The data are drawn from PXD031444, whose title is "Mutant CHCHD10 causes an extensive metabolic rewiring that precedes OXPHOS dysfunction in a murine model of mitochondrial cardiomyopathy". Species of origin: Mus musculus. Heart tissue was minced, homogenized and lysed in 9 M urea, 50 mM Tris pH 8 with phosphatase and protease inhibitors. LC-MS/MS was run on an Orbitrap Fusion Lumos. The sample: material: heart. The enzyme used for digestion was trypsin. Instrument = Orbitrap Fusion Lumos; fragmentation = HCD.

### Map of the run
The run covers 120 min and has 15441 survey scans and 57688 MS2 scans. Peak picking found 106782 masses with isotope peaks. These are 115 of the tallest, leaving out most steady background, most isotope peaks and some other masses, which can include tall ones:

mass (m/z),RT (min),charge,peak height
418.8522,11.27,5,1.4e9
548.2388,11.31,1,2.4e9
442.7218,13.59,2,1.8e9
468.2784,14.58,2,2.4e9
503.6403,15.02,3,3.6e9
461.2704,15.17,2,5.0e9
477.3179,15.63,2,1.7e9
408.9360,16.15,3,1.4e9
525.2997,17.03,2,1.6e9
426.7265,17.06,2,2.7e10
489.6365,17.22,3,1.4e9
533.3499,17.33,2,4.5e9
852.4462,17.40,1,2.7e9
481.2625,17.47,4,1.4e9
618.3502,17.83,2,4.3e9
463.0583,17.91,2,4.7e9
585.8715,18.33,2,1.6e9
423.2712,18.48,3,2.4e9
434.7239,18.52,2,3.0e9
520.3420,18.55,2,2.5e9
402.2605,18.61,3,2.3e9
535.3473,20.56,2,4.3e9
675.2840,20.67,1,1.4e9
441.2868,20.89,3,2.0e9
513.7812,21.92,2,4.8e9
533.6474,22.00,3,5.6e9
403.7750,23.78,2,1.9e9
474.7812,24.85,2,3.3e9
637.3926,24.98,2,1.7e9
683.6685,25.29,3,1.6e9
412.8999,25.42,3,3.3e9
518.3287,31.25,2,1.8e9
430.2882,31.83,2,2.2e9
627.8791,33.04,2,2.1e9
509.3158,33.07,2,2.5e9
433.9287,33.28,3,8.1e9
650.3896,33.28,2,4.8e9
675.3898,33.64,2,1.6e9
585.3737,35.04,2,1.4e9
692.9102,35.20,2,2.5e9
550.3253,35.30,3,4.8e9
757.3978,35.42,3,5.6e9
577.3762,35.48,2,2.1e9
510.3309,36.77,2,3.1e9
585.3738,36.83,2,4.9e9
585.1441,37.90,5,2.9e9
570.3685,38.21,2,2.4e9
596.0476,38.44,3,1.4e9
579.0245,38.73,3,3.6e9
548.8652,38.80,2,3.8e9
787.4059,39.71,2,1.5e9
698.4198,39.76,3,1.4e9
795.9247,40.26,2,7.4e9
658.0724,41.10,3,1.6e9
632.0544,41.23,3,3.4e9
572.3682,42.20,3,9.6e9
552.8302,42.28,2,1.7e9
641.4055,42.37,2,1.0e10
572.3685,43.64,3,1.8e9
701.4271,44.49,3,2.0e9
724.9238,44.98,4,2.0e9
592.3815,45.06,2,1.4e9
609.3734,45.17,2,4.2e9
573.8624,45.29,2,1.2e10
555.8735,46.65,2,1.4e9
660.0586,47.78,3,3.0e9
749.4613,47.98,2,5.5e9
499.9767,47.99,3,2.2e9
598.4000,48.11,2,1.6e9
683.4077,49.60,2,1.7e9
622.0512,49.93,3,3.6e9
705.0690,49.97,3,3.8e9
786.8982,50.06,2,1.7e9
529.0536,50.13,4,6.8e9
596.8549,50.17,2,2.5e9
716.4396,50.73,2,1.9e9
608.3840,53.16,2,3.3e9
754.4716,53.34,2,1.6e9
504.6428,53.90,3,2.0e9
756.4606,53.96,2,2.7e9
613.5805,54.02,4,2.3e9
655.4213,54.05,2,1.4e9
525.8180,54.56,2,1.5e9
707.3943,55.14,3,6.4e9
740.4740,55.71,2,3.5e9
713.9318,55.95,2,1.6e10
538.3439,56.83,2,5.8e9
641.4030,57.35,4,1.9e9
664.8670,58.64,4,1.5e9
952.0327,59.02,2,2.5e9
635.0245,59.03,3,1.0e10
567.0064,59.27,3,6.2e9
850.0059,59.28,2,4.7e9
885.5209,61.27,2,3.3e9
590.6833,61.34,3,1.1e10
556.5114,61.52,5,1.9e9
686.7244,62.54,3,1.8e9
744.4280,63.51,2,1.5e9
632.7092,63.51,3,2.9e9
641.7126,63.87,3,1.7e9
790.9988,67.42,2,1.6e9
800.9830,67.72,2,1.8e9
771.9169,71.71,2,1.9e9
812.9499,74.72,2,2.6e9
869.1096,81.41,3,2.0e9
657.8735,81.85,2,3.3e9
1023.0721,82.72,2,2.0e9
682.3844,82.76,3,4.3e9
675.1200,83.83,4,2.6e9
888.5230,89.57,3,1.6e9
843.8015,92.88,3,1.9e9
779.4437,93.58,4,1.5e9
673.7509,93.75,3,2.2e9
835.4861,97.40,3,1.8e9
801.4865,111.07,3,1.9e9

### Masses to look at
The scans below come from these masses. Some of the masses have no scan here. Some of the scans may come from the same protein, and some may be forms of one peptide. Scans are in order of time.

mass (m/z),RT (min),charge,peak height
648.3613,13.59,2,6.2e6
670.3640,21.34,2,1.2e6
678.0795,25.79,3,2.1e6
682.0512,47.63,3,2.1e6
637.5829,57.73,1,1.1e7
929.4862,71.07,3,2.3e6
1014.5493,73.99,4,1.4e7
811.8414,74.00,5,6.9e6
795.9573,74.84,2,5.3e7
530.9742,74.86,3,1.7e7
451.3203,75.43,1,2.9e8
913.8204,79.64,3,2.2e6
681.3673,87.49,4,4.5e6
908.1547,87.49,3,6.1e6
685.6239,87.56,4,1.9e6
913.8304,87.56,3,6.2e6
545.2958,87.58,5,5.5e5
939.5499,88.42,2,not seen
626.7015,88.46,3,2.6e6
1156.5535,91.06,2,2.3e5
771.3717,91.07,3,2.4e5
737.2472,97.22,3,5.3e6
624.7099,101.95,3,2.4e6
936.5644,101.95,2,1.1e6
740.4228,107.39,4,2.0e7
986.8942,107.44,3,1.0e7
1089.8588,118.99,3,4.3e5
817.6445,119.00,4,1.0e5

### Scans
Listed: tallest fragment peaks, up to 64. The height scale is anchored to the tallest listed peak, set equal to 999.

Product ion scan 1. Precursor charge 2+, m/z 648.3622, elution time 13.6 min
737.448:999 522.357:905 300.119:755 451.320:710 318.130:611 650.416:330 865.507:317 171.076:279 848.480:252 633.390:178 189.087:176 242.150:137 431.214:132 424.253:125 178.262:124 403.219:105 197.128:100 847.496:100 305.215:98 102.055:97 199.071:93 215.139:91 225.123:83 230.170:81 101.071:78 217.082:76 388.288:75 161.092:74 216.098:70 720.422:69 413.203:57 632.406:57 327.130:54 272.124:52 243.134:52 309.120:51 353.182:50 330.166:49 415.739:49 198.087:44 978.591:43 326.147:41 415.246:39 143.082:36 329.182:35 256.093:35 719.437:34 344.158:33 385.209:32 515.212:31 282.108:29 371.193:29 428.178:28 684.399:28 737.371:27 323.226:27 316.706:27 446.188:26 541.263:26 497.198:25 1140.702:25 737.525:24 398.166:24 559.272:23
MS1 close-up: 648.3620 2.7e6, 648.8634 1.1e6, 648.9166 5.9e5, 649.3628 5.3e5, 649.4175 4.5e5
Candidate: TSEIQSQAK[TMTpro]
Reliability: 99%
Protein: Apolipoprotein A-II (Apoa2, P09813)
Interpreted peaks:
mz,ion
451.320,y1
522.357,y2
650.416,y3
737.448,y4
865.507,y5
978.591,y6
189.087,b2
318.130,b3
431.214,b4
559.272,b5
632.406,y3-H2O
633.390,y3-NH3
719.437,y4-H2O
720.422,y4-NH3
847.496,y5-H2O
848.480,y5-NH3
424.253,y5-H2O^2
171.076,b2-H2O
300.119,b3-H2O
413.203,b4-H2O
541.263,b5-H2O
161.092,a2
403.219,a4
198.087,int(QS-H2O)
199.071,int(SE-H2O)
215.139,int(EI-CO)
216.098,int(QS)
217.082,int(SE)
225.123,int(EI-H2O)
242.150,int(IQ)
243.134,int(EI)
326.147,int(QSQ-H2O)
329.182,int(IQS)
330.166,int(SEI)
344.158,int(QSQ)
353.182,int(EIQ-H2O)
371.193,int(EIQ)
101.071,imm. Q
102.055,imm. E
305.215,cleaved tag

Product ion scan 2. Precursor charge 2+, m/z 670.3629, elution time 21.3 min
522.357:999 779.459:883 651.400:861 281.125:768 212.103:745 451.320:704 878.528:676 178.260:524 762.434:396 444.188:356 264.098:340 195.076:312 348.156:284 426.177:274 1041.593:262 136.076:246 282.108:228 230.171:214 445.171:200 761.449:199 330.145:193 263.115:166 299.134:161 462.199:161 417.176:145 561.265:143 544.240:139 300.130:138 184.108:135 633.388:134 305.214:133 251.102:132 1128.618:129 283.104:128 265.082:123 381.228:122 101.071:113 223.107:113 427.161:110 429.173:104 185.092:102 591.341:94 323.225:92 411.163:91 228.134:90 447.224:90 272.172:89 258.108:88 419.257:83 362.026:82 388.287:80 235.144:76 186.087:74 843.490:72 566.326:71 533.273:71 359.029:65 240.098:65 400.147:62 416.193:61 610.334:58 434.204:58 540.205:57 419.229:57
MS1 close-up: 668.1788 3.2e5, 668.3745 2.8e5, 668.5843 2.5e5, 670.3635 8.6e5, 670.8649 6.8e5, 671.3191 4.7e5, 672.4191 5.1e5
Candidate: NPSYVQEAK[TMTpro]
Reliability: 99%
Protein: Glycerophosphocholine phosphodiesterase GPCPD1 (Gpcpd1, Q8C0L9)
Interpreted peaks:
mz,ion
451.320,y1
522.357,y2
651.400,y3
779.459,y4
878.528,y5
1041.593,y6
1128.618,y7
212.103,b2
299.134,b3
462.199,b4
561.265,b5
633.388,y3-H2O
761.449,y4-H2O
762.434,y4-NH3
381.228,y4-H2O^2
195.076,b2-NH3
281.125,b3-H2O
282.108,b3-NH3
444.188,b4-H2O
445.171,b4-NH3
544.240,b5-NH3
184.108,a2
434.204,a4
533.273,a5
185.092,int(PS)
223.107,int(SY-CO)
228.134,int(VQ)
240.098,int(QE-H2O)
251.102,int(SY)
258.108,int(QE)
330.145,int(PSY-H2O)
348.156,int(PSY)
447.224,int(PSYV)
101.071,imm. Q
136.076,imm. Y
305.214,cleaved tag

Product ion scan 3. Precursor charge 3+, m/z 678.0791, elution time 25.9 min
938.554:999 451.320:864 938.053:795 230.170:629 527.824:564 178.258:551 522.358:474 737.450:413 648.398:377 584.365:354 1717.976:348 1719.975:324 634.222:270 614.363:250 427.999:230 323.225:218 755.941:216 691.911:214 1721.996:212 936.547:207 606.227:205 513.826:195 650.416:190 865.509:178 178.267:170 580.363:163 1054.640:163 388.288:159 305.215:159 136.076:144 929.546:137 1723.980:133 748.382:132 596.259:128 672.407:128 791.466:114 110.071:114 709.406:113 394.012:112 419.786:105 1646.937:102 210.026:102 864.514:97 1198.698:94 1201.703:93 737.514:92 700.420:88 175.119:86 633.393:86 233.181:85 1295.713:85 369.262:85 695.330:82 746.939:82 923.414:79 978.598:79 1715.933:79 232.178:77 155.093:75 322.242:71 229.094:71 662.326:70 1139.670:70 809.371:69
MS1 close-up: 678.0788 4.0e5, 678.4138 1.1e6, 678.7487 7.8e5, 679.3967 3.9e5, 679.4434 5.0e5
Relative to scan 1, this peptide measures about 736.51 Da heavier. Recurring here: scan 1's y1, y2, y3, y4, y5 and y6. Moved by the same mass: that scan's b3 to 1054.640 (b4 here).
Candidate: [TMTpro]-K[TMTpro]TSEIQSQAK[TMTpro]
Reliability: 99%
Protein: Apolipoprotein A-II (Apoa2, P09813)
Interpreted peaks:
mz,ion
451.320,y1
522.358,y2
650.416,y3
737.450,y4
865.509,y5
978.598,y6
1295.713,y9
737.514,b1
369.262,b1^2
419.786,b2^2
1054.640,b4
527.824,b4^2
584.365,b5^2
648.398,b6^2
691.911,b7^2
755.941,b8^2
791.466,b9^2
633.393,y3-NH3
746.939,b8-H2O^2
672.407,precursor-NH3^3
305.215,cleaved tag

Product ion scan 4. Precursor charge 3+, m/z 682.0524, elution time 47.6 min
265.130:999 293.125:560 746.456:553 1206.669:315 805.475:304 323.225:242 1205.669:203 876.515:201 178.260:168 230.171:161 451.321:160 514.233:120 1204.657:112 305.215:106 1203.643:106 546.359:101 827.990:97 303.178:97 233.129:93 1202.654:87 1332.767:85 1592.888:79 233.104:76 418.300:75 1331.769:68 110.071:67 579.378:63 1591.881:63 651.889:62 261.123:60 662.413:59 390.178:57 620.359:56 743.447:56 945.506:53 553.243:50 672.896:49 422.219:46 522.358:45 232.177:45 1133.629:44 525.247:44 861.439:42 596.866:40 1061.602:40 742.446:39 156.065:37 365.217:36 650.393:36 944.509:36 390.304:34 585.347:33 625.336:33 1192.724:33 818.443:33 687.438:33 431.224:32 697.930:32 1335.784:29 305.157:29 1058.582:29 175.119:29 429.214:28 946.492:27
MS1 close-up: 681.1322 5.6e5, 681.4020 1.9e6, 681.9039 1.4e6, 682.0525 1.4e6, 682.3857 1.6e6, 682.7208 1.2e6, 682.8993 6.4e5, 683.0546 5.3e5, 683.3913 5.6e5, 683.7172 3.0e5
Candidate: not identified

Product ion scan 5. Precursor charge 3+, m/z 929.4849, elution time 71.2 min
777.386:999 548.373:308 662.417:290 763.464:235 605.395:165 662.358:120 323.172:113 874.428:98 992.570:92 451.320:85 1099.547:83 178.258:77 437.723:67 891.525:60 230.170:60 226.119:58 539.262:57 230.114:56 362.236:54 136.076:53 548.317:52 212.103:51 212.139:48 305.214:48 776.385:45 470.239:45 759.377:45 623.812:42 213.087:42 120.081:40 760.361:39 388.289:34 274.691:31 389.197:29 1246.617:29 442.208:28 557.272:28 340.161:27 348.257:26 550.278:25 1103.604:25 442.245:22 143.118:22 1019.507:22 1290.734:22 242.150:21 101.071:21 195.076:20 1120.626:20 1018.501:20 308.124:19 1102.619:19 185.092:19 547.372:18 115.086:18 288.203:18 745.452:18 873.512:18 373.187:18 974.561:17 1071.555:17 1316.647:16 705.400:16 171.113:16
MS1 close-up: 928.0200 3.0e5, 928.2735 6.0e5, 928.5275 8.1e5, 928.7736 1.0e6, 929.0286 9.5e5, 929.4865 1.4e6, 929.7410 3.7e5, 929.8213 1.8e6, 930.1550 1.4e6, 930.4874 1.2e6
Candidate: [TMTpro]-GWNDPPQFSYGLQTQTGGPK[TMTpro]
Reliability: 99%
Protein: Steroid receptor RNA activator 1 (Sra1, Q80VJ2)
Interpreted peaks:
mz,ion
451.320,y1
548.373,y2
274.691,y2^2
605.395,y3
662.417,y4
763.464,y5
891.525,y6
992.570,y7
1120.626,y8
1290.734,y10
362.236,b1
548.317,b2
662.358,b3
777.386,b4
1099.547,b7
1246.617,b8
745.452,y5-H2O
873.512,y6-H2O
974.561,y7-H2O
1102.619,y8-H2O
1103.604,y8-NH3
759.377,b4-H2O
760.361,b4-NH3
1071.555,a7
143.118,int(GL-CO)
171.113,int(GL)
185.092,int(DP-CO)
212.103,int(GGP)
213.087,int(DP)
226.119,int(PQ)
230.114,int(QT)
242.150,int(LQ)
308.124,int(SYG)
323.172,int(PPQ)
373.187,int(PQF)
470.239,int(PPQF)
557.272,int(PPQFS)
101.071,imm. Q
120.081,imm. F
136.076,imm. Y
305.214,cleaved tag

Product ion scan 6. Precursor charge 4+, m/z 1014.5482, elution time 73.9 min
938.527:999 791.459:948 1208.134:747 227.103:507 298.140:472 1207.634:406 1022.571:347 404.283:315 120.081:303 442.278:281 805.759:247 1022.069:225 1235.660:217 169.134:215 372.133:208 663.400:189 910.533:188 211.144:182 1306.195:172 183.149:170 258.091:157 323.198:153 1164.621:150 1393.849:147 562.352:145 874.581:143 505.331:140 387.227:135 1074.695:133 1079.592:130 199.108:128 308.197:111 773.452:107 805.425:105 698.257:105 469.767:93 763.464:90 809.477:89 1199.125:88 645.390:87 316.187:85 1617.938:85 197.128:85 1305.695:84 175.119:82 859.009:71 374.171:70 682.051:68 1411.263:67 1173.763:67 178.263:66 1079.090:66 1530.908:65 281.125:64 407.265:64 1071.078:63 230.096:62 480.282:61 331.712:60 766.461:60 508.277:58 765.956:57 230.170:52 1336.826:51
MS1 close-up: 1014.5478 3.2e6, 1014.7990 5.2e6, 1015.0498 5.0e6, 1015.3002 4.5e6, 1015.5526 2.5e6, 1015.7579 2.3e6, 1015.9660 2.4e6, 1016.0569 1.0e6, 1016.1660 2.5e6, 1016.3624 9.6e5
Candidate: [TMTpro]-VTGTQFPEAPLPVPC[Carbamidomethyl]NPNDVSHGYVTVK[TMTpro]PGIR
Reliability: 99%
Protein: Bifunctional epoxide hydrolase 2 (Ephx2, P34914)
Interpreted peaks:
mz,ion
175.119,y1
442.278,y4
874.581,y5
1074.695,y7
1173.763,y8
1336.826,y9
1393.849,y10
1530.908,y11
765.956,y11^2
1617.938,y12
809.477,y12^2
859.009,y13^2
1022.069,y16^2
1079.090,y17^2
1207.634,y19^2
805.425,y19^3
1305.695,y21^2
404.283,b1
505.331,b2
562.352,b3
663.400,b4
791.459,b5
938.527,b6
1164.621,b8
1235.660,b9
1199.125,y19-NH3^2
645.390,b4-H2O
773.452,b5-H2O
763.464,a5
910.533,a6
169.134,int(PV-CO)
183.149,int(PL-CO)
197.128,int(PV)
199.108,int(PE-CO)
211.144,int(PL)
227.103,int(PE)
230.096,int(PC[Carbamidomethyl]-CO)
258.091,int(PC[Carbamidomethyl])
298.140,int(PEA)
308.197,int(PLP)
372.133,int(PC[Carbamidomethyl]N)
374.171,int(FPE)
407.265,int(PLPV)
508.277,int(PEAPL)
698.257,int(PC[Carbamidomethyl]NPND)
120.081,imm. F
766.461,y11^2+i
805.759,y19^3+i
1022.571,y16^2+i
1079.592,y17^2+i
1208.134,y19^2+i
1306.195,y21^2+i

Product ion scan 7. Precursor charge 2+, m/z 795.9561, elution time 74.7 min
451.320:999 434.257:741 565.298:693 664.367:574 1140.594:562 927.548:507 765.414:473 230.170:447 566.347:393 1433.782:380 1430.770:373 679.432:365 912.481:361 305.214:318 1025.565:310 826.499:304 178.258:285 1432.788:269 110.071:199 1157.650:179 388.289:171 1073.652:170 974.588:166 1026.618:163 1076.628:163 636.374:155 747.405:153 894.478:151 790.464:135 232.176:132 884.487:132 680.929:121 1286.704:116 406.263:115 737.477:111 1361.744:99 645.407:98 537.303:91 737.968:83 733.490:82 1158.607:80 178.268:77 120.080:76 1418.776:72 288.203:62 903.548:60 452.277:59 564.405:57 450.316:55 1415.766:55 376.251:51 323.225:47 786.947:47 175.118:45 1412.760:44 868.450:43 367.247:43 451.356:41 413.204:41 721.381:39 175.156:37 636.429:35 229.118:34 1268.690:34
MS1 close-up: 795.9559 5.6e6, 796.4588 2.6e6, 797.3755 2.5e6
Candidate: [TMTpro]-EMVTFLDK[TMTpro]
Reliability: 99%
Protein: Bifunctional epoxide hydrolase 2 (Ephx2, P34914)
Interpreted peaks:
mz,ion
451.320,y1
566.347,y2
679.432,y3
826.499,y4
927.548,y5
1026.618,y6
1157.650,y7
434.257,b1
565.298,b2
664.367,b3
765.414,b4
912.481,b5
1025.565,b6
1140.594,b7
747.405,b4-H2O
894.478,b5-H2O
406.263,a1
537.303,a2
636.374,a3
884.487,a5
786.947,precursor-H2O^2
229.118,int(LD)
120.080,imm. F
305.214,cleaved tag

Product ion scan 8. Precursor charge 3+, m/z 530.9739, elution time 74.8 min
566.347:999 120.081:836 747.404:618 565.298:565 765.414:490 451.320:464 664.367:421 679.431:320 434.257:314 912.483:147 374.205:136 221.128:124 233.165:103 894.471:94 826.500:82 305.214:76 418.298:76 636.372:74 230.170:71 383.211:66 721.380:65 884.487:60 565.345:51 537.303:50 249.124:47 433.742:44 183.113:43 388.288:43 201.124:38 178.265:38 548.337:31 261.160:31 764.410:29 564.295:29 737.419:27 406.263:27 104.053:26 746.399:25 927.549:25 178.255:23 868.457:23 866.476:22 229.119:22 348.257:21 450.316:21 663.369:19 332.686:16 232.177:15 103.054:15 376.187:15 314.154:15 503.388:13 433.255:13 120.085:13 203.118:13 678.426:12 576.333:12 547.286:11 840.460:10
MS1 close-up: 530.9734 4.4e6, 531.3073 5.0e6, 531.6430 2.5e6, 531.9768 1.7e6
The same neutral mass as scan 7, at another charge and at about the same time. Shared peaks include that scan's b3, b4, b5, y1, y2, y3, y4 and y5.
Candidate: [TMTpro]-EMVTFLDK[TMTpro]
Reliability: 99%
Protein: Bifunctional epoxide hydrolase 2 (Ephx2, P34914)
Interpreted peaks:
mz,ion
451.320,y1
566.347,y2
679.431,y3
826.500,y4
927.549,y5
434.257,b1
565.298,b2
664.367,b3
765.414,b4
912.483,b5
548.337,y2-H2O
547.286,b2-H2O
747.404,b4-H2O
894.471,b5-H2O
406.263,a1
537.303,a2
636.372,a3
737.419,a4
884.487,a5
183.113,int(VT-H2O)
201.124,int(VT)
221.128,int(TF-CO)
229.119,int(LD)
233.165,int(FL-CO)
249.124,int(TF)
261.160,int(FL)
376.187,int(FLD)
104.053,imm. M
120.081,imm. F
305.214,cleaved tag

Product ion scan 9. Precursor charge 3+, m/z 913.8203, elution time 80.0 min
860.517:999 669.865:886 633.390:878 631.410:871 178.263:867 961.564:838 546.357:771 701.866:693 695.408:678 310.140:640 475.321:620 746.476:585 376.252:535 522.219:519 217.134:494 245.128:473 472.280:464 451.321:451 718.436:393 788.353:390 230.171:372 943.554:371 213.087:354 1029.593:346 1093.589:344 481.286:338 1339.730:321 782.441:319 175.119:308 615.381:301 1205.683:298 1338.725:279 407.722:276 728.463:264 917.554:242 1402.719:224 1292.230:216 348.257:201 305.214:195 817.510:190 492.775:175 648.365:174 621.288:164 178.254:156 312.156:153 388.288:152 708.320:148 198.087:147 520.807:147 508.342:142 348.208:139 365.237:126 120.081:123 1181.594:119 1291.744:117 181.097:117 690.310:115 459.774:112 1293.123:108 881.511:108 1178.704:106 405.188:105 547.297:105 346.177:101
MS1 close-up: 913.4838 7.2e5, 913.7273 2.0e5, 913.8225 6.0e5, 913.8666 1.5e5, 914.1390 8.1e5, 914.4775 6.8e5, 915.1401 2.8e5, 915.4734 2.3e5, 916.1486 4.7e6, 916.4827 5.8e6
Candidate: [TMTpro]-AVASLNTPFMPPDPDVSPM[Oxidation]K[TMTpro] at M+1
Reliability: 90%
Close rivals: [TMTpro]-AVASLNTPFMPPDPDVSP[Oxidation]MK[TMTpro] at M+1 (5%)
Positional isomers that this scan does not fully resolve.
Protein: Bifunctional epoxide hydrolase 2 (Ephx2, P34914)
Interpreted peaks (first sequence):
mz,ion
451.321,y1
695.408,y3
348.208,y3^2
782.441,y4
881.511,y5
1093.589,y7
547.297,y7^2
1402.719,y10
701.866,y10^2
376.252,b1
475.321,b2
546.357,b3
633.390,b4
746.476,b5
860.517,b6
961.564,b7
1205.683,b9
631.410,y3-CH4SO
817.510,y5-CH4SO
1029.593,y7-CH4SO
1338.725,y10-CH4SO
669.865,y10-CH4SO^2
615.381,b4-H2O
728.463,b5-H2O
943.554,b7-H2O
348.257,a1
213.087,int(PD)
217.134,int(PF-CO)
245.128,int(PF)
310.140,int(PPD)
312.156,int(PDV)
346.177,int(TPF)
522.219,int(PPDPD)
621.288,int(PPDPDV)
120.081,imm. F
305.214,cleaved tag
1339.730,y10-CH4SO+i

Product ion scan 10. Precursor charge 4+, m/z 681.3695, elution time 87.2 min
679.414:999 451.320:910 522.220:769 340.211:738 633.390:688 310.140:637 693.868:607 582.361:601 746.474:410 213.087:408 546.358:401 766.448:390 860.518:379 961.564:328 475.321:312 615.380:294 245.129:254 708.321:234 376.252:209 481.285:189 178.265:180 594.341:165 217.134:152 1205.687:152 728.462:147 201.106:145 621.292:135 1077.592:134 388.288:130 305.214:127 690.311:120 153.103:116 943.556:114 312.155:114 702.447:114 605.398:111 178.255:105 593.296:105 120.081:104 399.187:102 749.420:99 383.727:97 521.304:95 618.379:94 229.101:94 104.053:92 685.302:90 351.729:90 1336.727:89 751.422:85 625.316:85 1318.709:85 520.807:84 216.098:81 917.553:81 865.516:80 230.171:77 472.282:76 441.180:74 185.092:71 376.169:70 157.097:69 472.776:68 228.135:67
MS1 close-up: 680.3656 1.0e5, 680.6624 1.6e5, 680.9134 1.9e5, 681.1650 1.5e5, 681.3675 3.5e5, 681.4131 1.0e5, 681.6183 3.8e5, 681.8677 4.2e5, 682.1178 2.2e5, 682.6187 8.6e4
Candidate: [TMTpro]-AVASLNTPFMPPDPDVSPMK[TMTpro]
Reliability: 99%
Protein: Bifunctional epoxide hydrolase 2 (Ephx2, P34914)
Interpreted peaks:
mz,ion
451.320,y1
582.361,y2
679.414,y3
340.211,y3^2
766.448,y4
383.727,y4^2
865.516,y5
1077.592,y7
693.868,y10^2
376.252,b1
475.321,b2
546.358,b3
633.390,b4
746.474,b5
860.518,b6
961.564,b7
1205.687,b9
1336.727,b10
749.420,y4-NH3
615.380,b4-H2O
728.462,b5-H2O
943.556,b7-H2O
1318.709,b10-H2O
605.398,a4
157.097,int(SP-CO)
185.092,int(SP)
201.106,int(MP-CO)
213.087,int(PD)
216.098,int(NT)
217.134,int(PF-CO)
228.135,int(LN)
229.101,int(MP)
245.129,int(PF)
310.140,int(PPD)
312.155,int(PDV)
376.169,int(PFM)
399.187,int(PDVS)
441.180,int(MPPD)
522.220,int(PPDPD)
621.292,int(PPDPDV)
685.302,int(PFMPPD)
104.053,imm. M
120.081,imm. F
305.214,cleaved tag

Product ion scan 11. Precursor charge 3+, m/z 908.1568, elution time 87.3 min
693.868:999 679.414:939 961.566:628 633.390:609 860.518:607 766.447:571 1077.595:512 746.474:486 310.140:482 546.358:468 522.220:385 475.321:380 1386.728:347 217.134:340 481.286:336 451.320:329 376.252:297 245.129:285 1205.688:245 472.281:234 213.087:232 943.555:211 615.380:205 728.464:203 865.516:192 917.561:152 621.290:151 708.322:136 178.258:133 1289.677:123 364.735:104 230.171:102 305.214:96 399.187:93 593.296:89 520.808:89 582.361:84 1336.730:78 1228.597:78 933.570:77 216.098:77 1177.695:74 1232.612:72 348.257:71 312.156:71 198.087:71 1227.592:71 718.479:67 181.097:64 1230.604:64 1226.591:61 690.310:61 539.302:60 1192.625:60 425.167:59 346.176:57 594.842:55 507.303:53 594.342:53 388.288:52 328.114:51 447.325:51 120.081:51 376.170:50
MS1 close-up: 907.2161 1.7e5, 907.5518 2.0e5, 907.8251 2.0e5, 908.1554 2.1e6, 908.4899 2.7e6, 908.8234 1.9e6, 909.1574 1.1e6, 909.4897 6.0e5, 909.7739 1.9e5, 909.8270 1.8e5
Same neutral mass as scan 10, at another charge and at about the same time. The peaks in common include scan 10's b10, y1, y2, y3, y4, y5, y7 and y10^2.
Candidate: [TMTpro]-AVASLNTPFMPPDPDVSPMK[TMTpro]
Reliability: 99%
Protein: Bifunctional epoxide hydrolase 2 (Ephx2, P34914)
Interpreted peaks:
mz,ion
451.320,y1
582.361,y2
679.414,y3
766.447,y4
865.516,y5
1077.595,y7
539.302,y7^2
1192.625,y8
1289.677,y9
1386.728,y10
693.868,y10^2
376.252,b1
475.321,b2
546.358,b3
633.390,b4
746.474,b5
860.518,b6
961.566,b7
1205.688,b9
1336.730,b10
615.380,b4-H2O
728.464,b5-H2O
943.555,b7-H2O
348.257,a1
447.325,a2
718.479,a5
933.570,a7
1177.695,a9
198.087,int(NT-H2O)
213.087,int(PD)
216.098,int(NT)
217.134,int(PF-CO)
245.129,int(PF)
310.140,int(PPD)
312.156,int(PDV)
328.114,int(DPD)
346.176,int(TPF)
376.170,int(PFM)
399.187,int(PDVS)
425.167,int(PDPD)
522.220,int(PPDPD)
621.290,int(PPDPDV)
120.081,imm. F
305.214,cleaved tag

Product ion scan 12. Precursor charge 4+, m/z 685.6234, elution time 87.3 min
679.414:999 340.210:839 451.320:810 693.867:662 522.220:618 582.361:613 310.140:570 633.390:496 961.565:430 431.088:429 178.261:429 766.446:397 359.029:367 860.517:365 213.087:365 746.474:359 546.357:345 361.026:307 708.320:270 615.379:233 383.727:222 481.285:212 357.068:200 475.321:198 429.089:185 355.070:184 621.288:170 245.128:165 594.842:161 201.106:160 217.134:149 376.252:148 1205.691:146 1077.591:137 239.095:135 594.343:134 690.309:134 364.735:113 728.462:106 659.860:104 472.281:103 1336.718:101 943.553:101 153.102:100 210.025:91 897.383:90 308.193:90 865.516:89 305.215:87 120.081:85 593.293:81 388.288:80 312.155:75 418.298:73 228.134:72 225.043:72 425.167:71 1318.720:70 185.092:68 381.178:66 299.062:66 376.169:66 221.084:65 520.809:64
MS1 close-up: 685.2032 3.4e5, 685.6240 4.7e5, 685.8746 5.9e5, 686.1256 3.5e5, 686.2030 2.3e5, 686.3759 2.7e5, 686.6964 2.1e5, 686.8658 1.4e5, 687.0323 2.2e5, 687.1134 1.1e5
Candidate: [TMTpro]-AVASLNTPFM[Oxidation]PPDPDVSPMK[TMTpro] at M+1
Reliability: 85%
Close rivals: anything else (15%)
Protein: Bifunctional epoxide hydrolase 2 (Ephx2, P34914)
Interpreted peaks:
mz,ion
451.320,y1
582.361,y2
679.414,y3
340.210,y3^2
766.446,y4
383.727,y4^2
865.516,y5
1077.591,y7
693.867,y10^2
376.252,b1
475.321,b2
546.357,b3
633.390,b4
746.474,b5
860.517,b6
961.565,b7
1205.691,b9
615.379,b4-H2O
728.462,b5-H2O
943.553,b7-H2O
185.092,int(SP)
213.087,int(PD)
217.134,int(PF-CO)
228.134,int(LN)
245.128,int(PF)
310.140,int(PPD)
312.155,int(PDV)
425.167,int(PDPD)
522.220,int(PPDPD)
621.288,int(PPDPDV)
120.081,imm. F
305.215,cleaved tag

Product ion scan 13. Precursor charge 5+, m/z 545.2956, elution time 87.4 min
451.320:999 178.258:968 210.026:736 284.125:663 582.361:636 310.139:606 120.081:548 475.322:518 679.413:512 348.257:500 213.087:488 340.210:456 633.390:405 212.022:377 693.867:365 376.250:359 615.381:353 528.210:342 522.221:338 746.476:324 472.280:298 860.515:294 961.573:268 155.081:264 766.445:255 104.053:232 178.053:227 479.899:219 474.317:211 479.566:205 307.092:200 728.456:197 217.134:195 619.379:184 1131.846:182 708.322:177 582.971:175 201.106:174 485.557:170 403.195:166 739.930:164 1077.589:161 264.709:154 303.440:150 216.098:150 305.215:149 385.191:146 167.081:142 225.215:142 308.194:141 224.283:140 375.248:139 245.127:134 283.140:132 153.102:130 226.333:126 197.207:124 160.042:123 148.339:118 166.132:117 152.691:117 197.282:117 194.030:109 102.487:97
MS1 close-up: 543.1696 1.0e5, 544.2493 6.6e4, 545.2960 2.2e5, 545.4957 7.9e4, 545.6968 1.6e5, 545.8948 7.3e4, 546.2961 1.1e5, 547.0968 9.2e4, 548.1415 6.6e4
The same neutral mass as scan 11, in a different charge state and at about the same time. Shared peaks include scan 11's b6, b7, y1, y2, y3, y4, y7 and y10^2.
Candidate: [TMTpro]-AVASLNTPFMPPDPDVSPMK[TMTpro]
Reliability: 99%
Protein: Bifunctional epoxide hydrolase 2 (Ephx2, P34914)
Interpreted peaks:
mz,ion
451.320,y1
582.361,y2
679.413,y3
340.210,y3^2
766.445,y4
1077.589,y7
693.867,y10^2
376.250,b1
475.322,b2
633.390,b4
746.476,b5
860.515,b6
961.573,b7
615.381,b4-H2O
728.456,b5-H2O
348.257,a1
213.087,int(PD)
216.098,int(NT)
217.134,int(PF-CO)
245.127,int(PF)
310.139,int(PPD)
522.221,int(PPDPD)
104.053,imm. M
120.081,imm. F
305.215,cleaved tag

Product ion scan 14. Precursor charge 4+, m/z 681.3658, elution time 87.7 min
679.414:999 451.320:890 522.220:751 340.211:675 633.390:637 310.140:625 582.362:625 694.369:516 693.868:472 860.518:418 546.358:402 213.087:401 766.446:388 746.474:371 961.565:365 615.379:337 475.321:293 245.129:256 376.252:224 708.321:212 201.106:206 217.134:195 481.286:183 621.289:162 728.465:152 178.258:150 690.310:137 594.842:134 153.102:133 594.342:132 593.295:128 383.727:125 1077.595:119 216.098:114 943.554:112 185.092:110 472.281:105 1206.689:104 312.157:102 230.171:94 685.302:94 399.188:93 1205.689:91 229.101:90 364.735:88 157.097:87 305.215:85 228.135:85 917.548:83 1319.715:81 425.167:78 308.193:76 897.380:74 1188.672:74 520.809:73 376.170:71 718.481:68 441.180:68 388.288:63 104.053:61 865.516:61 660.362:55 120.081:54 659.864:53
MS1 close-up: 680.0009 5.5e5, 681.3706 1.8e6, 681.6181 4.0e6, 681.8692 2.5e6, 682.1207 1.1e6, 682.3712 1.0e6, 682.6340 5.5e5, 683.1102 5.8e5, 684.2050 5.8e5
The same neutral mass as scan 13, in a different charge state and at about the same time. Shared peaks include that scan's b7, y1, y2, y3, y3^2, y4, y7 and y10^2.
Candidate: [TMTpro]-AVASLNTPFMPPDPDVSPMK[TMTpro]
Reliability: 99%
Protein: Bifunctional epoxide hydrolase 2 (Ephx2, P34914)
Interpreted peaks:
mz,ion
451.320,y1
582.362,y2
679.414,y3
340.211,y3^2
766.446,y4
383.727,y4^2
865.516,y5
1077.595,y7
693.868,y10^2
376.252,b1
475.321,b2
546.358,b3
633.390,b4
746.474,b5
860.518,b6
961.565,b7
1205.689,b9
615.379,b4-H2O
728.465,b5-H2O
943.554,b7-H2O
718.481,a5
157.097,int(SP-CO)
185.092,int(SP)
201.106,int(MP-CO)
213.087,int(PD)
216.098,int(NT)
217.134,int(PF-CO)
228.135,int(LN)
229.101,int(MP)
245.129,int(PF)
310.140,int(PPD)
312.157,int(PDV)
376.170,int(PFM)
399.188,int(PDVS)
425.167,int(PDPD)
441.180,int(MPPD)
522.220,int(PPDPD)
621.289,int(PPDPDV)
685.302,int(PFMPPD)
104.053,imm. M
120.081,imm. F
305.215,cleaved tag
694.369,y10^2+i
1206.689,b9+i

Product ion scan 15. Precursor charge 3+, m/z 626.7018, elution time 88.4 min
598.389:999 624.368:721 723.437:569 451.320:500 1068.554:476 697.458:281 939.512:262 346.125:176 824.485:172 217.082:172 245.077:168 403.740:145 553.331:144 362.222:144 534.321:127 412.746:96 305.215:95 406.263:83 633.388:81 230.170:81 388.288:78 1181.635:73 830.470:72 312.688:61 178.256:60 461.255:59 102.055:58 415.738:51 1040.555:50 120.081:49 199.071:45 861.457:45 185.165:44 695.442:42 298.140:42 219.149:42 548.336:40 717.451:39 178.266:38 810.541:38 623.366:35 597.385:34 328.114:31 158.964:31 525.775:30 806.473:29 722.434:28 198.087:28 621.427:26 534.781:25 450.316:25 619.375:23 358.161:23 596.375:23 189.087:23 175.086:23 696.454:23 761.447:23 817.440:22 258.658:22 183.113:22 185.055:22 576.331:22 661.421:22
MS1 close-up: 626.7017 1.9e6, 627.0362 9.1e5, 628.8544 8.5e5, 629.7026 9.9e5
Candidate: [TMTpro]-TFAVTDELVFK[TMTpro]
Reliability: 99%
Protein: Coiled-coil domain-containing protein 22 (Ccdc22, Q9JIG7)
Interpreted peaks:
mz,ion
451.320,y1
598.389,y2
697.458,y3
810.541,y4
406.263,b1
553.331,b2
624.368,b3
723.437,b4
824.485,b5
939.512,b6
1068.554,b7
1181.635,b8
806.473,b5-H2O
596.375,a3
695.442,a4
1040.555,a7
189.087,int(TD-CO)
199.071,int(TD-H2O)
217.082,int(TD)
245.077,int(DE)
328.114,int(TDE-H2O)
346.125,int(TDE)
358.161,int(DEL)
102.055,imm. E
120.081,imm. F
305.215,cleaved tag

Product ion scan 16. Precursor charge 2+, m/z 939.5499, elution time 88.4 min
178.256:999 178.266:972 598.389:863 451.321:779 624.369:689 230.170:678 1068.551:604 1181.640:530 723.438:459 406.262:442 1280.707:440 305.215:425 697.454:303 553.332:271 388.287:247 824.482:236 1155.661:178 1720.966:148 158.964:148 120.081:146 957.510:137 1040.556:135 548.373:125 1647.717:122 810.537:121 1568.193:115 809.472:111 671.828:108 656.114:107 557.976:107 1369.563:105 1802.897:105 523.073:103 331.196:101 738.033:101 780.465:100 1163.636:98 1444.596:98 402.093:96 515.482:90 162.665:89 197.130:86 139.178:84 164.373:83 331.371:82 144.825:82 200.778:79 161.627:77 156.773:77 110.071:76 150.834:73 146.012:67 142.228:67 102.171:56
Same neutral mass as scan 15, at another charge and at about the same time. Shared peaks include scan 15's b4, b5, b7, b8, y1, y2, y3 and y4.
Candidate: [TMTpro]-TFAVTDELVFK[TMTpro]
Reliability: 99%
Protein: Coiled-coil domain-containing protein 22 (Ccdc22, Q9JIG7)
Interpreted peaks:
mz,ion
451.321,y1
598.389,y2
697.454,y3
810.537,y4
1155.661,y7
406.262,b1
553.332,b2
624.369,b3
723.438,b4
824.482,b5
1068.551,b7
1181.640,b8
1280.707,b9
1163.636,b8-H2O
1040.556,a7
120.081,imm. F
305.215,cleaved tag

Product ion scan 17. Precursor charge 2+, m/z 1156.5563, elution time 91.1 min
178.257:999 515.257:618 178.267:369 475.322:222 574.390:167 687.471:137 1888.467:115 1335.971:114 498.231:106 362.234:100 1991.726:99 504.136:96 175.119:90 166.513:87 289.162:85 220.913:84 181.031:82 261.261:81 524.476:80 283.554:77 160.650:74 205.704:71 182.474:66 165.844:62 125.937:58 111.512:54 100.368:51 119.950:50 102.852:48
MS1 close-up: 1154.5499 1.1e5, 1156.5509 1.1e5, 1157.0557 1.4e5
Candidate: [TMTpro]-GLVIFC[Carbamidomethyl]WGDDTNDPENR
Reliability: 90%
Protein: Glycerophosphocholine phosphodiesterase GPCPD1 (Gpcpd1, Q8C0L9)
Interpreted peaks:
mz,ion
175.119,y1
289.162,y2
515.257,y4
362.234,b1
475.322,b2
574.390,b3
687.471,b4
498.231,y4-NH3

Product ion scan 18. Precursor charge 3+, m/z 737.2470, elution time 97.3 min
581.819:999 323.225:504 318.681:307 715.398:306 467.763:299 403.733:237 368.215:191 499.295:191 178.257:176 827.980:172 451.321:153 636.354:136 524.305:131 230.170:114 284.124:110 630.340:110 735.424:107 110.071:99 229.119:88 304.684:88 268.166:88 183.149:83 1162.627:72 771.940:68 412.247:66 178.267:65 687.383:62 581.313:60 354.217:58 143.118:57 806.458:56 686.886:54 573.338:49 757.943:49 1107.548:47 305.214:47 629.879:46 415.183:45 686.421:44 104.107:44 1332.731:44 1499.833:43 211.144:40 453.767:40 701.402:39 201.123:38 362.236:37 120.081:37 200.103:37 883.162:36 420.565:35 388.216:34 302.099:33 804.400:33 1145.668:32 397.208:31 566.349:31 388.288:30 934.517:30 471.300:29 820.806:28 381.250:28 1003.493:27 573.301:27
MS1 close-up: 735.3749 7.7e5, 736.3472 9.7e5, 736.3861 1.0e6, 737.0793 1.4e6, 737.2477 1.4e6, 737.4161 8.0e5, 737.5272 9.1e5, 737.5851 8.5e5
Candidate: not identified

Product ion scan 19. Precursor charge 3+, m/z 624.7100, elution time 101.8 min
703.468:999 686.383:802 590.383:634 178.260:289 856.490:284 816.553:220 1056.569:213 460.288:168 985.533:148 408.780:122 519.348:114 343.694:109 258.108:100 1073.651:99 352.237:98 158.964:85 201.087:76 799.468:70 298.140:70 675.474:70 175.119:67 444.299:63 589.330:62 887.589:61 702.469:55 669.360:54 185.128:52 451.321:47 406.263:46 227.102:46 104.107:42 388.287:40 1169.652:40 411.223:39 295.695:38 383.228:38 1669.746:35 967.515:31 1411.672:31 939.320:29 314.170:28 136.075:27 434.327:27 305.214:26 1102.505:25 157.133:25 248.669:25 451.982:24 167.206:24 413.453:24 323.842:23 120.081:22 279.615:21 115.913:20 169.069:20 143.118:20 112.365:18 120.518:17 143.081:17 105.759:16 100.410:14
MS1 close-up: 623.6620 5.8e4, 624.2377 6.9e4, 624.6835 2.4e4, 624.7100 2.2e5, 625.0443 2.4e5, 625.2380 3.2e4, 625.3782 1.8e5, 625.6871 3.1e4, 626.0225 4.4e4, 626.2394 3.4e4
Candidate: [TMTpro]-TIAIIAEGIPEALTR
Reliability: 99%
Protein: ATP-citrate synthase (Acly, Q91V92)
Interpreted peaks:
mz,ion
175.119,y1
460.288,y4
589.330,y5
686.383,y6
343.694,y6^2
799.468,y7
856.490,y8
985.533,y9
1056.569,y10
1169.652,y11
406.263,b1
519.348,b2
590.383,b3
703.468,b4
816.553,b5
887.589,b6
1073.651,b8
669.360,y6-NH3
967.515,y9-H2O
675.474,a4
157.133,int(IA-CO)
185.128,int(IA)
201.087,int(AE)
227.102,int(PE)
258.108,int(AEG)
298.140,int(PEA)
314.170,int(IAE)
411.223,int(IPEA)
305.214,cleaved tag

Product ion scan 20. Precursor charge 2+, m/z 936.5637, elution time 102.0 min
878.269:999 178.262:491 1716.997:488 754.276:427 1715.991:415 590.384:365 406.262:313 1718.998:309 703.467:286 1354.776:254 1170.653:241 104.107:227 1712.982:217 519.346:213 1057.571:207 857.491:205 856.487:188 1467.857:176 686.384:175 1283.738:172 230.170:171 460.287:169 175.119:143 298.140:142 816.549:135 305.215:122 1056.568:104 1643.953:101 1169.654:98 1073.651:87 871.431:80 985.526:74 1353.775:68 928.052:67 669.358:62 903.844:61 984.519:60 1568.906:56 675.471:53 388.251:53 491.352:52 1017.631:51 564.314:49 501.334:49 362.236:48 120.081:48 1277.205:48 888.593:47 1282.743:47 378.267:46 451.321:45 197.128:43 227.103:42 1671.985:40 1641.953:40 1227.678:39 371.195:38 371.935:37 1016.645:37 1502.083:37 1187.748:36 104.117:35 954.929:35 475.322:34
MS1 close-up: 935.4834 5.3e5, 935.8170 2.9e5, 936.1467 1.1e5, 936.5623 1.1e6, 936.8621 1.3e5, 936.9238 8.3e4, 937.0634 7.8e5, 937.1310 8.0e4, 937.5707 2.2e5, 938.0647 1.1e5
The same neutral mass as scan 19, at another charge and at about the same time. Recurring here: that scan's b8, y1, y4, y6, y8, y9, y10 and y11.
Candidate: [TMTpro]-TIAIIAEGIPEALTR
Reliability: 99%
Protein: ATP-citrate synthase (Acly, Q91V92)
Interpreted peaks:
mz,ion
175.119,y1
460.287,y4
686.384,y6
856.487,y8
985.526,y9
1056.568,y10
1169.654,y11
1282.743,y12
1353.775,y13
406.262,b1
519.346,b2
590.384,b3
703.467,b4
816.549,b5
1073.651,b8
669.358,y6-NH3
501.334,b2-H2O
378.267,a1
491.352,a2
675.471,a4
928.052,precursor-NH3^2
298.140,int(PEA)
371.195,int(IAEG)
305.215,cleaved tag
857.491,y8+i

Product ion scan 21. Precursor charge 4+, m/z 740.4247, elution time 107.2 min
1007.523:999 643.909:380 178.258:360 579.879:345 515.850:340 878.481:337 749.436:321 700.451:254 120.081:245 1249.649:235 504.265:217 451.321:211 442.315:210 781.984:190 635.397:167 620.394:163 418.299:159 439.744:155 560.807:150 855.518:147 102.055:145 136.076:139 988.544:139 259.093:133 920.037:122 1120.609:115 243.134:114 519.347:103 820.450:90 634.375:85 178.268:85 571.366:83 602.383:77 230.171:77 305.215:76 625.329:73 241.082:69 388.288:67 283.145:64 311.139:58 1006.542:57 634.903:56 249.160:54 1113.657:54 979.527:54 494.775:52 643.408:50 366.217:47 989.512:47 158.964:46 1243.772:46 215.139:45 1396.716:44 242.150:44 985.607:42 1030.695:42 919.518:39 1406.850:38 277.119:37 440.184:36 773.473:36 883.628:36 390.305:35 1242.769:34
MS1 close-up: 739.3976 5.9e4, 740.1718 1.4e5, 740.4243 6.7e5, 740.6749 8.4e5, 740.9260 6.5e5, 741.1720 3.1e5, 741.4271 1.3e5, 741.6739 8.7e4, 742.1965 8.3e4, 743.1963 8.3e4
Candidate: [TMTpro]-ITTEEEIEFYIQQFK[TMTpro]K[TMTpro]
Reliability: 99%
Protein: Bifunctional epoxide hydrolase 2 (Ephx2, P34914)
Interpreted peaks:
mz,ion
451.321,y1
883.628,y2
442.315,y2^2
1030.695,y3
515.850,y3^2
579.879,y4^2
643.909,y5^2
700.451,y6^2
781.984,y7^2
855.518,y8^2
920.037,y9^2
418.299,b1
519.347,b2
620.394,b3
749.436,b4
878.481,b5
1007.523,b6
1120.609,b7
1249.649,b8
1396.716,b9
571.366,y4-NH3^2
635.397,y5-NH3^2
773.473,y7-NH3^2
602.383,b3-H2O
989.512,b6-H2O
390.305,a1
979.527,a6
215.139,int(EI-CO)
241.082,int(EE-H2O)
242.150,int(IQ)
243.134,int(EI)
259.093,int(EE)
277.119,int(EF)
283.145,int(FY-CO)
311.139,int(FY)
440.184,int(EFY)
102.055,imm. E
120.081,imm. F
136.076,imm. Y
305.215,cleaved tag

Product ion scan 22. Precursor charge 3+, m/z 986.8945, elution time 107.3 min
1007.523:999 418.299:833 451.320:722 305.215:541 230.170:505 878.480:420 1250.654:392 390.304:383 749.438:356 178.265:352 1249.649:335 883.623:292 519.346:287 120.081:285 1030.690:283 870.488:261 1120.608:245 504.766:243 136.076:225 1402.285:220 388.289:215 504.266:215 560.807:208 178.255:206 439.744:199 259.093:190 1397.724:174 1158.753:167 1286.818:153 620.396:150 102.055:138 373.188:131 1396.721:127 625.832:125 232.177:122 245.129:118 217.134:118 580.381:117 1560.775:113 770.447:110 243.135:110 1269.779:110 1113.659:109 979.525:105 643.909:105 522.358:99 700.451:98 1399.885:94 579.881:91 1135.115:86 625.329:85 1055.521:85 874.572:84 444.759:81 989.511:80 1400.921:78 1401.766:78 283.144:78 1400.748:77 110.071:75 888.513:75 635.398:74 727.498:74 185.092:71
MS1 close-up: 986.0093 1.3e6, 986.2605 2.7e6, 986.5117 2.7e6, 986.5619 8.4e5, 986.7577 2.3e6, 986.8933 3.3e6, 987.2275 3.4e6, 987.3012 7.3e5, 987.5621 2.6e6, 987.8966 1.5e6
The same neutral mass as scan 21, at another charge and at about the same time. Recurring here: scan 21's b8, b9, y1, y2, y3, y4^2, y5^2 and y6^2.
Candidate: [TMTpro]-ITTEEEIEFYIQQFK[TMTpro]K[TMTpro]
Reliability: 99%
Protein: Bifunctional epoxide hydrolase 2 (Ephx2, P34914)
Interpreted peaks:
mz,ion
451.320,y1
883.623,y2
1030.690,y3
1158.753,y4
579.881,y4^2
1286.818,y5
643.909,y5^2
1399.885,y6
700.451,y6^2
418.299,b1
519.346,b2
620.396,b3
749.438,b4
878.480,b5
1007.523,b6
1120.608,b7
1249.649,b8
1396.721,b9
1269.779,y5-NH3
635.398,y5-NH3^2
989.511,b6-H2O
390.304,a1
979.525,a6
243.135,int(EI)
259.093,int(EE)
580.381,int(FK[TMTpro])
102.055,imm. E
120.081,imm. F
136.076,imm. Y
305.215,cleaved tag
1250.654,b8+i
1397.724,b9+i

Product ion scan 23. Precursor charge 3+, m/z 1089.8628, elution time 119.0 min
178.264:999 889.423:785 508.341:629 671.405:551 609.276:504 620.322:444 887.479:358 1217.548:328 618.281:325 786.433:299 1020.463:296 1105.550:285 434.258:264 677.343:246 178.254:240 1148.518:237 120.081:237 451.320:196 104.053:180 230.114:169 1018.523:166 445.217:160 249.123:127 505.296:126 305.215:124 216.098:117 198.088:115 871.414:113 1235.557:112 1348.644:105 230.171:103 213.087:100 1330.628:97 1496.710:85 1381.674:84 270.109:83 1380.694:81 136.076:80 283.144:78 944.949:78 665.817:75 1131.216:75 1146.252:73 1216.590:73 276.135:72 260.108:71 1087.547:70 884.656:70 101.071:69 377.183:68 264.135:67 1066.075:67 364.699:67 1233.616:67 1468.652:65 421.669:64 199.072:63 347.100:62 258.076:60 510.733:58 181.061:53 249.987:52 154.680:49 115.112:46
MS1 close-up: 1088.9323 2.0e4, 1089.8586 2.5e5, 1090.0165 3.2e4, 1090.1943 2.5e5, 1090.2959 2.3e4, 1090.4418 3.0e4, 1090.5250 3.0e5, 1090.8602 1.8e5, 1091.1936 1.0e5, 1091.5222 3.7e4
Candidate: [TMTpro]-Q[Deamidated]ADGPDMQSLFTQYFQSMTDYGK[TMTpro]
Reliability: 90%
Protein: Apolipoprotein A-II (Apoa2, P09813)
Interpreted peaks:
mz,ion
451.320,y1
508.341,y2
671.405,y3
786.433,y4
887.479,y5
1018.523,y6
1105.550,y7
1233.616,y8
434.258,b1
505.296,b2
620.322,b3
677.343,b4
889.423,b6
1020.463,b7
1148.518,b8
1235.557,b9
1348.644,b10
1087.547,y7-H2O
1216.590,y8-NH3
871.414,b6-H2O
1217.548,b9-H2O
1330.628,b10-H2O
198.088,int(QS-H2O)
213.087,int(PD)
216.098,int(QS)
230.114,int(TQ)
249.123,int(FT)
260.108,int(MQ)
270.109,int(DGP)
276.135,int(FQ)
377.183,int(FTQ)
101.071,imm. Q
104.053,imm. M
120.081,imm. F
136.076,imm. Y
305.215,cleaved tag

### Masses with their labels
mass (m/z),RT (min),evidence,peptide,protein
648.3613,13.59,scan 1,TSEIQSQAK[TMTpro],Apoa2
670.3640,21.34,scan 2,NPSYVQEAK[TMTpro],Gpcpd1
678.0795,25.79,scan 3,[TMTpro]-K[TMTpro]TSEIQSQAK[TMTpro],Apoa2
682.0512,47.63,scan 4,unknown,-
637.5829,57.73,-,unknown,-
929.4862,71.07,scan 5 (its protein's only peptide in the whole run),[TMTpro]-GWNDPPQFSYGLQTQTGGPK[TMTpro],Sra1 (rests on one peptide)
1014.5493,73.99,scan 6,[TMTpro]-VTGTQFPEAPLPVPC[Carbamidomethyl]NPNDVSHGYVTVK[TMTpro]PGIR,Ephx2
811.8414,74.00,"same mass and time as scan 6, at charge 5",[TMTpro]-VTGTQFPEAPLPVPC[Carbamidomethyl]NPNDVSHGYVTVK[TMTpro]PGIR,Ephx2
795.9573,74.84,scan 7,[TMTpro]-EMVTFLDK[TMTpro],Ephx2
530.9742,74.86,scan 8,[TMTpro]-EMVTFLDK[TMTpro],Ephx2
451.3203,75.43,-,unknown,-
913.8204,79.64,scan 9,[TMTpro]-AVASLNTPFMPPDPDVSPM[Oxidation]K[TMTpro] at M+1 (site uncertain),Ephx2
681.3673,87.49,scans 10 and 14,[TMTpro]-AVASLNTPFMPPDPDVSPMK[TMTpro],Ephx2
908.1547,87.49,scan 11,[TMTpro]-AVASLNTPFMPPDPDVSPMK[TMTpro],Ephx2
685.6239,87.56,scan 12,[TMTpro]-AVASLNTPFM[Oxidation]PPDPDVSPMK[TMTpro] at M+1,Ephx2
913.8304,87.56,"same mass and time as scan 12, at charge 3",[TMTpro]-AVASLNTPFM[Oxidation]PPDPDVSPMK[TMTpro] at M+1,Ephx2
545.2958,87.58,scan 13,[TMTpro]-AVASLNTPFMPPDPDVSPMK[TMTpro],Ephx2
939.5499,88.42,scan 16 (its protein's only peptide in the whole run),[TMTpro]-TFAVTDELVFK[TMTpro],Ccdc22 (rests on one peptide)
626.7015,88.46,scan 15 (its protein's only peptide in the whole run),[TMTpro]-TFAVTDELVFK[TMTpro],Ccdc22 (rests on one peptide)
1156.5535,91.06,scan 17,[TMTpro]-GLVIFC[Carbamidomethyl]WGDDTNDPENR,Gpcpd1
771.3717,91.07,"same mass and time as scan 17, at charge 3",[TMTpro]-GLVIFC[Carbamidomethyl]WGDDTNDPENR,Gpcpd1
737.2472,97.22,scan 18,unknown,-
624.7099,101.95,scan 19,[TMTpro]-TIAIIAEGIPEALTR,Acly
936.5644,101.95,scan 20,[TMTpro]-TIAIIAEGIPEALTR,Acly
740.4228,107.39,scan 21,[TMTpro]-ITTEEEIEFYIQQFK[TMTpro]K[TMTpro],Ephx2
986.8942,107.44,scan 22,[TMTpro]-ITTEEEIEFYIQQFK[TMTpro]K[TMTpro],Ephx2
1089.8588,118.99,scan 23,[TMTpro]-Q[Deamidated]ADGPDMQSLFTQYFQSMTDYGK[TMTpro],Apoa2
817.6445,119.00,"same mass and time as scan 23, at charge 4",[TMTpro]-Q[Deamidated]ADGPDMQSLFTQYFQSMTDYGK[TMTpro],Apoa2

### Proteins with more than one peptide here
- Scans 1, 3 and 23: 3 peptides of Apolipoprotein A-II (Apoa2, P09813). These scans cover residues 24-46 and 53-62 of its 102 residues.
- Scans 2 and 17: 2 peptides of Glycerophosphocholine phosphodiesterase GPCPD1 (Gpcpd1, Q8C0L9). These scans cover residues 571-579 and 582-598 of its 675 residues.
- Scans 6, 7, 8, 9, 10, 11, 12, 13, 14, 21 and 22: 4 peptides of Bifunctional epoxide hydrolase 2 (Ephx2, P34914). These scans cover residues 216-247, 314-321, 352-371 and 440-455 of its 554 residues.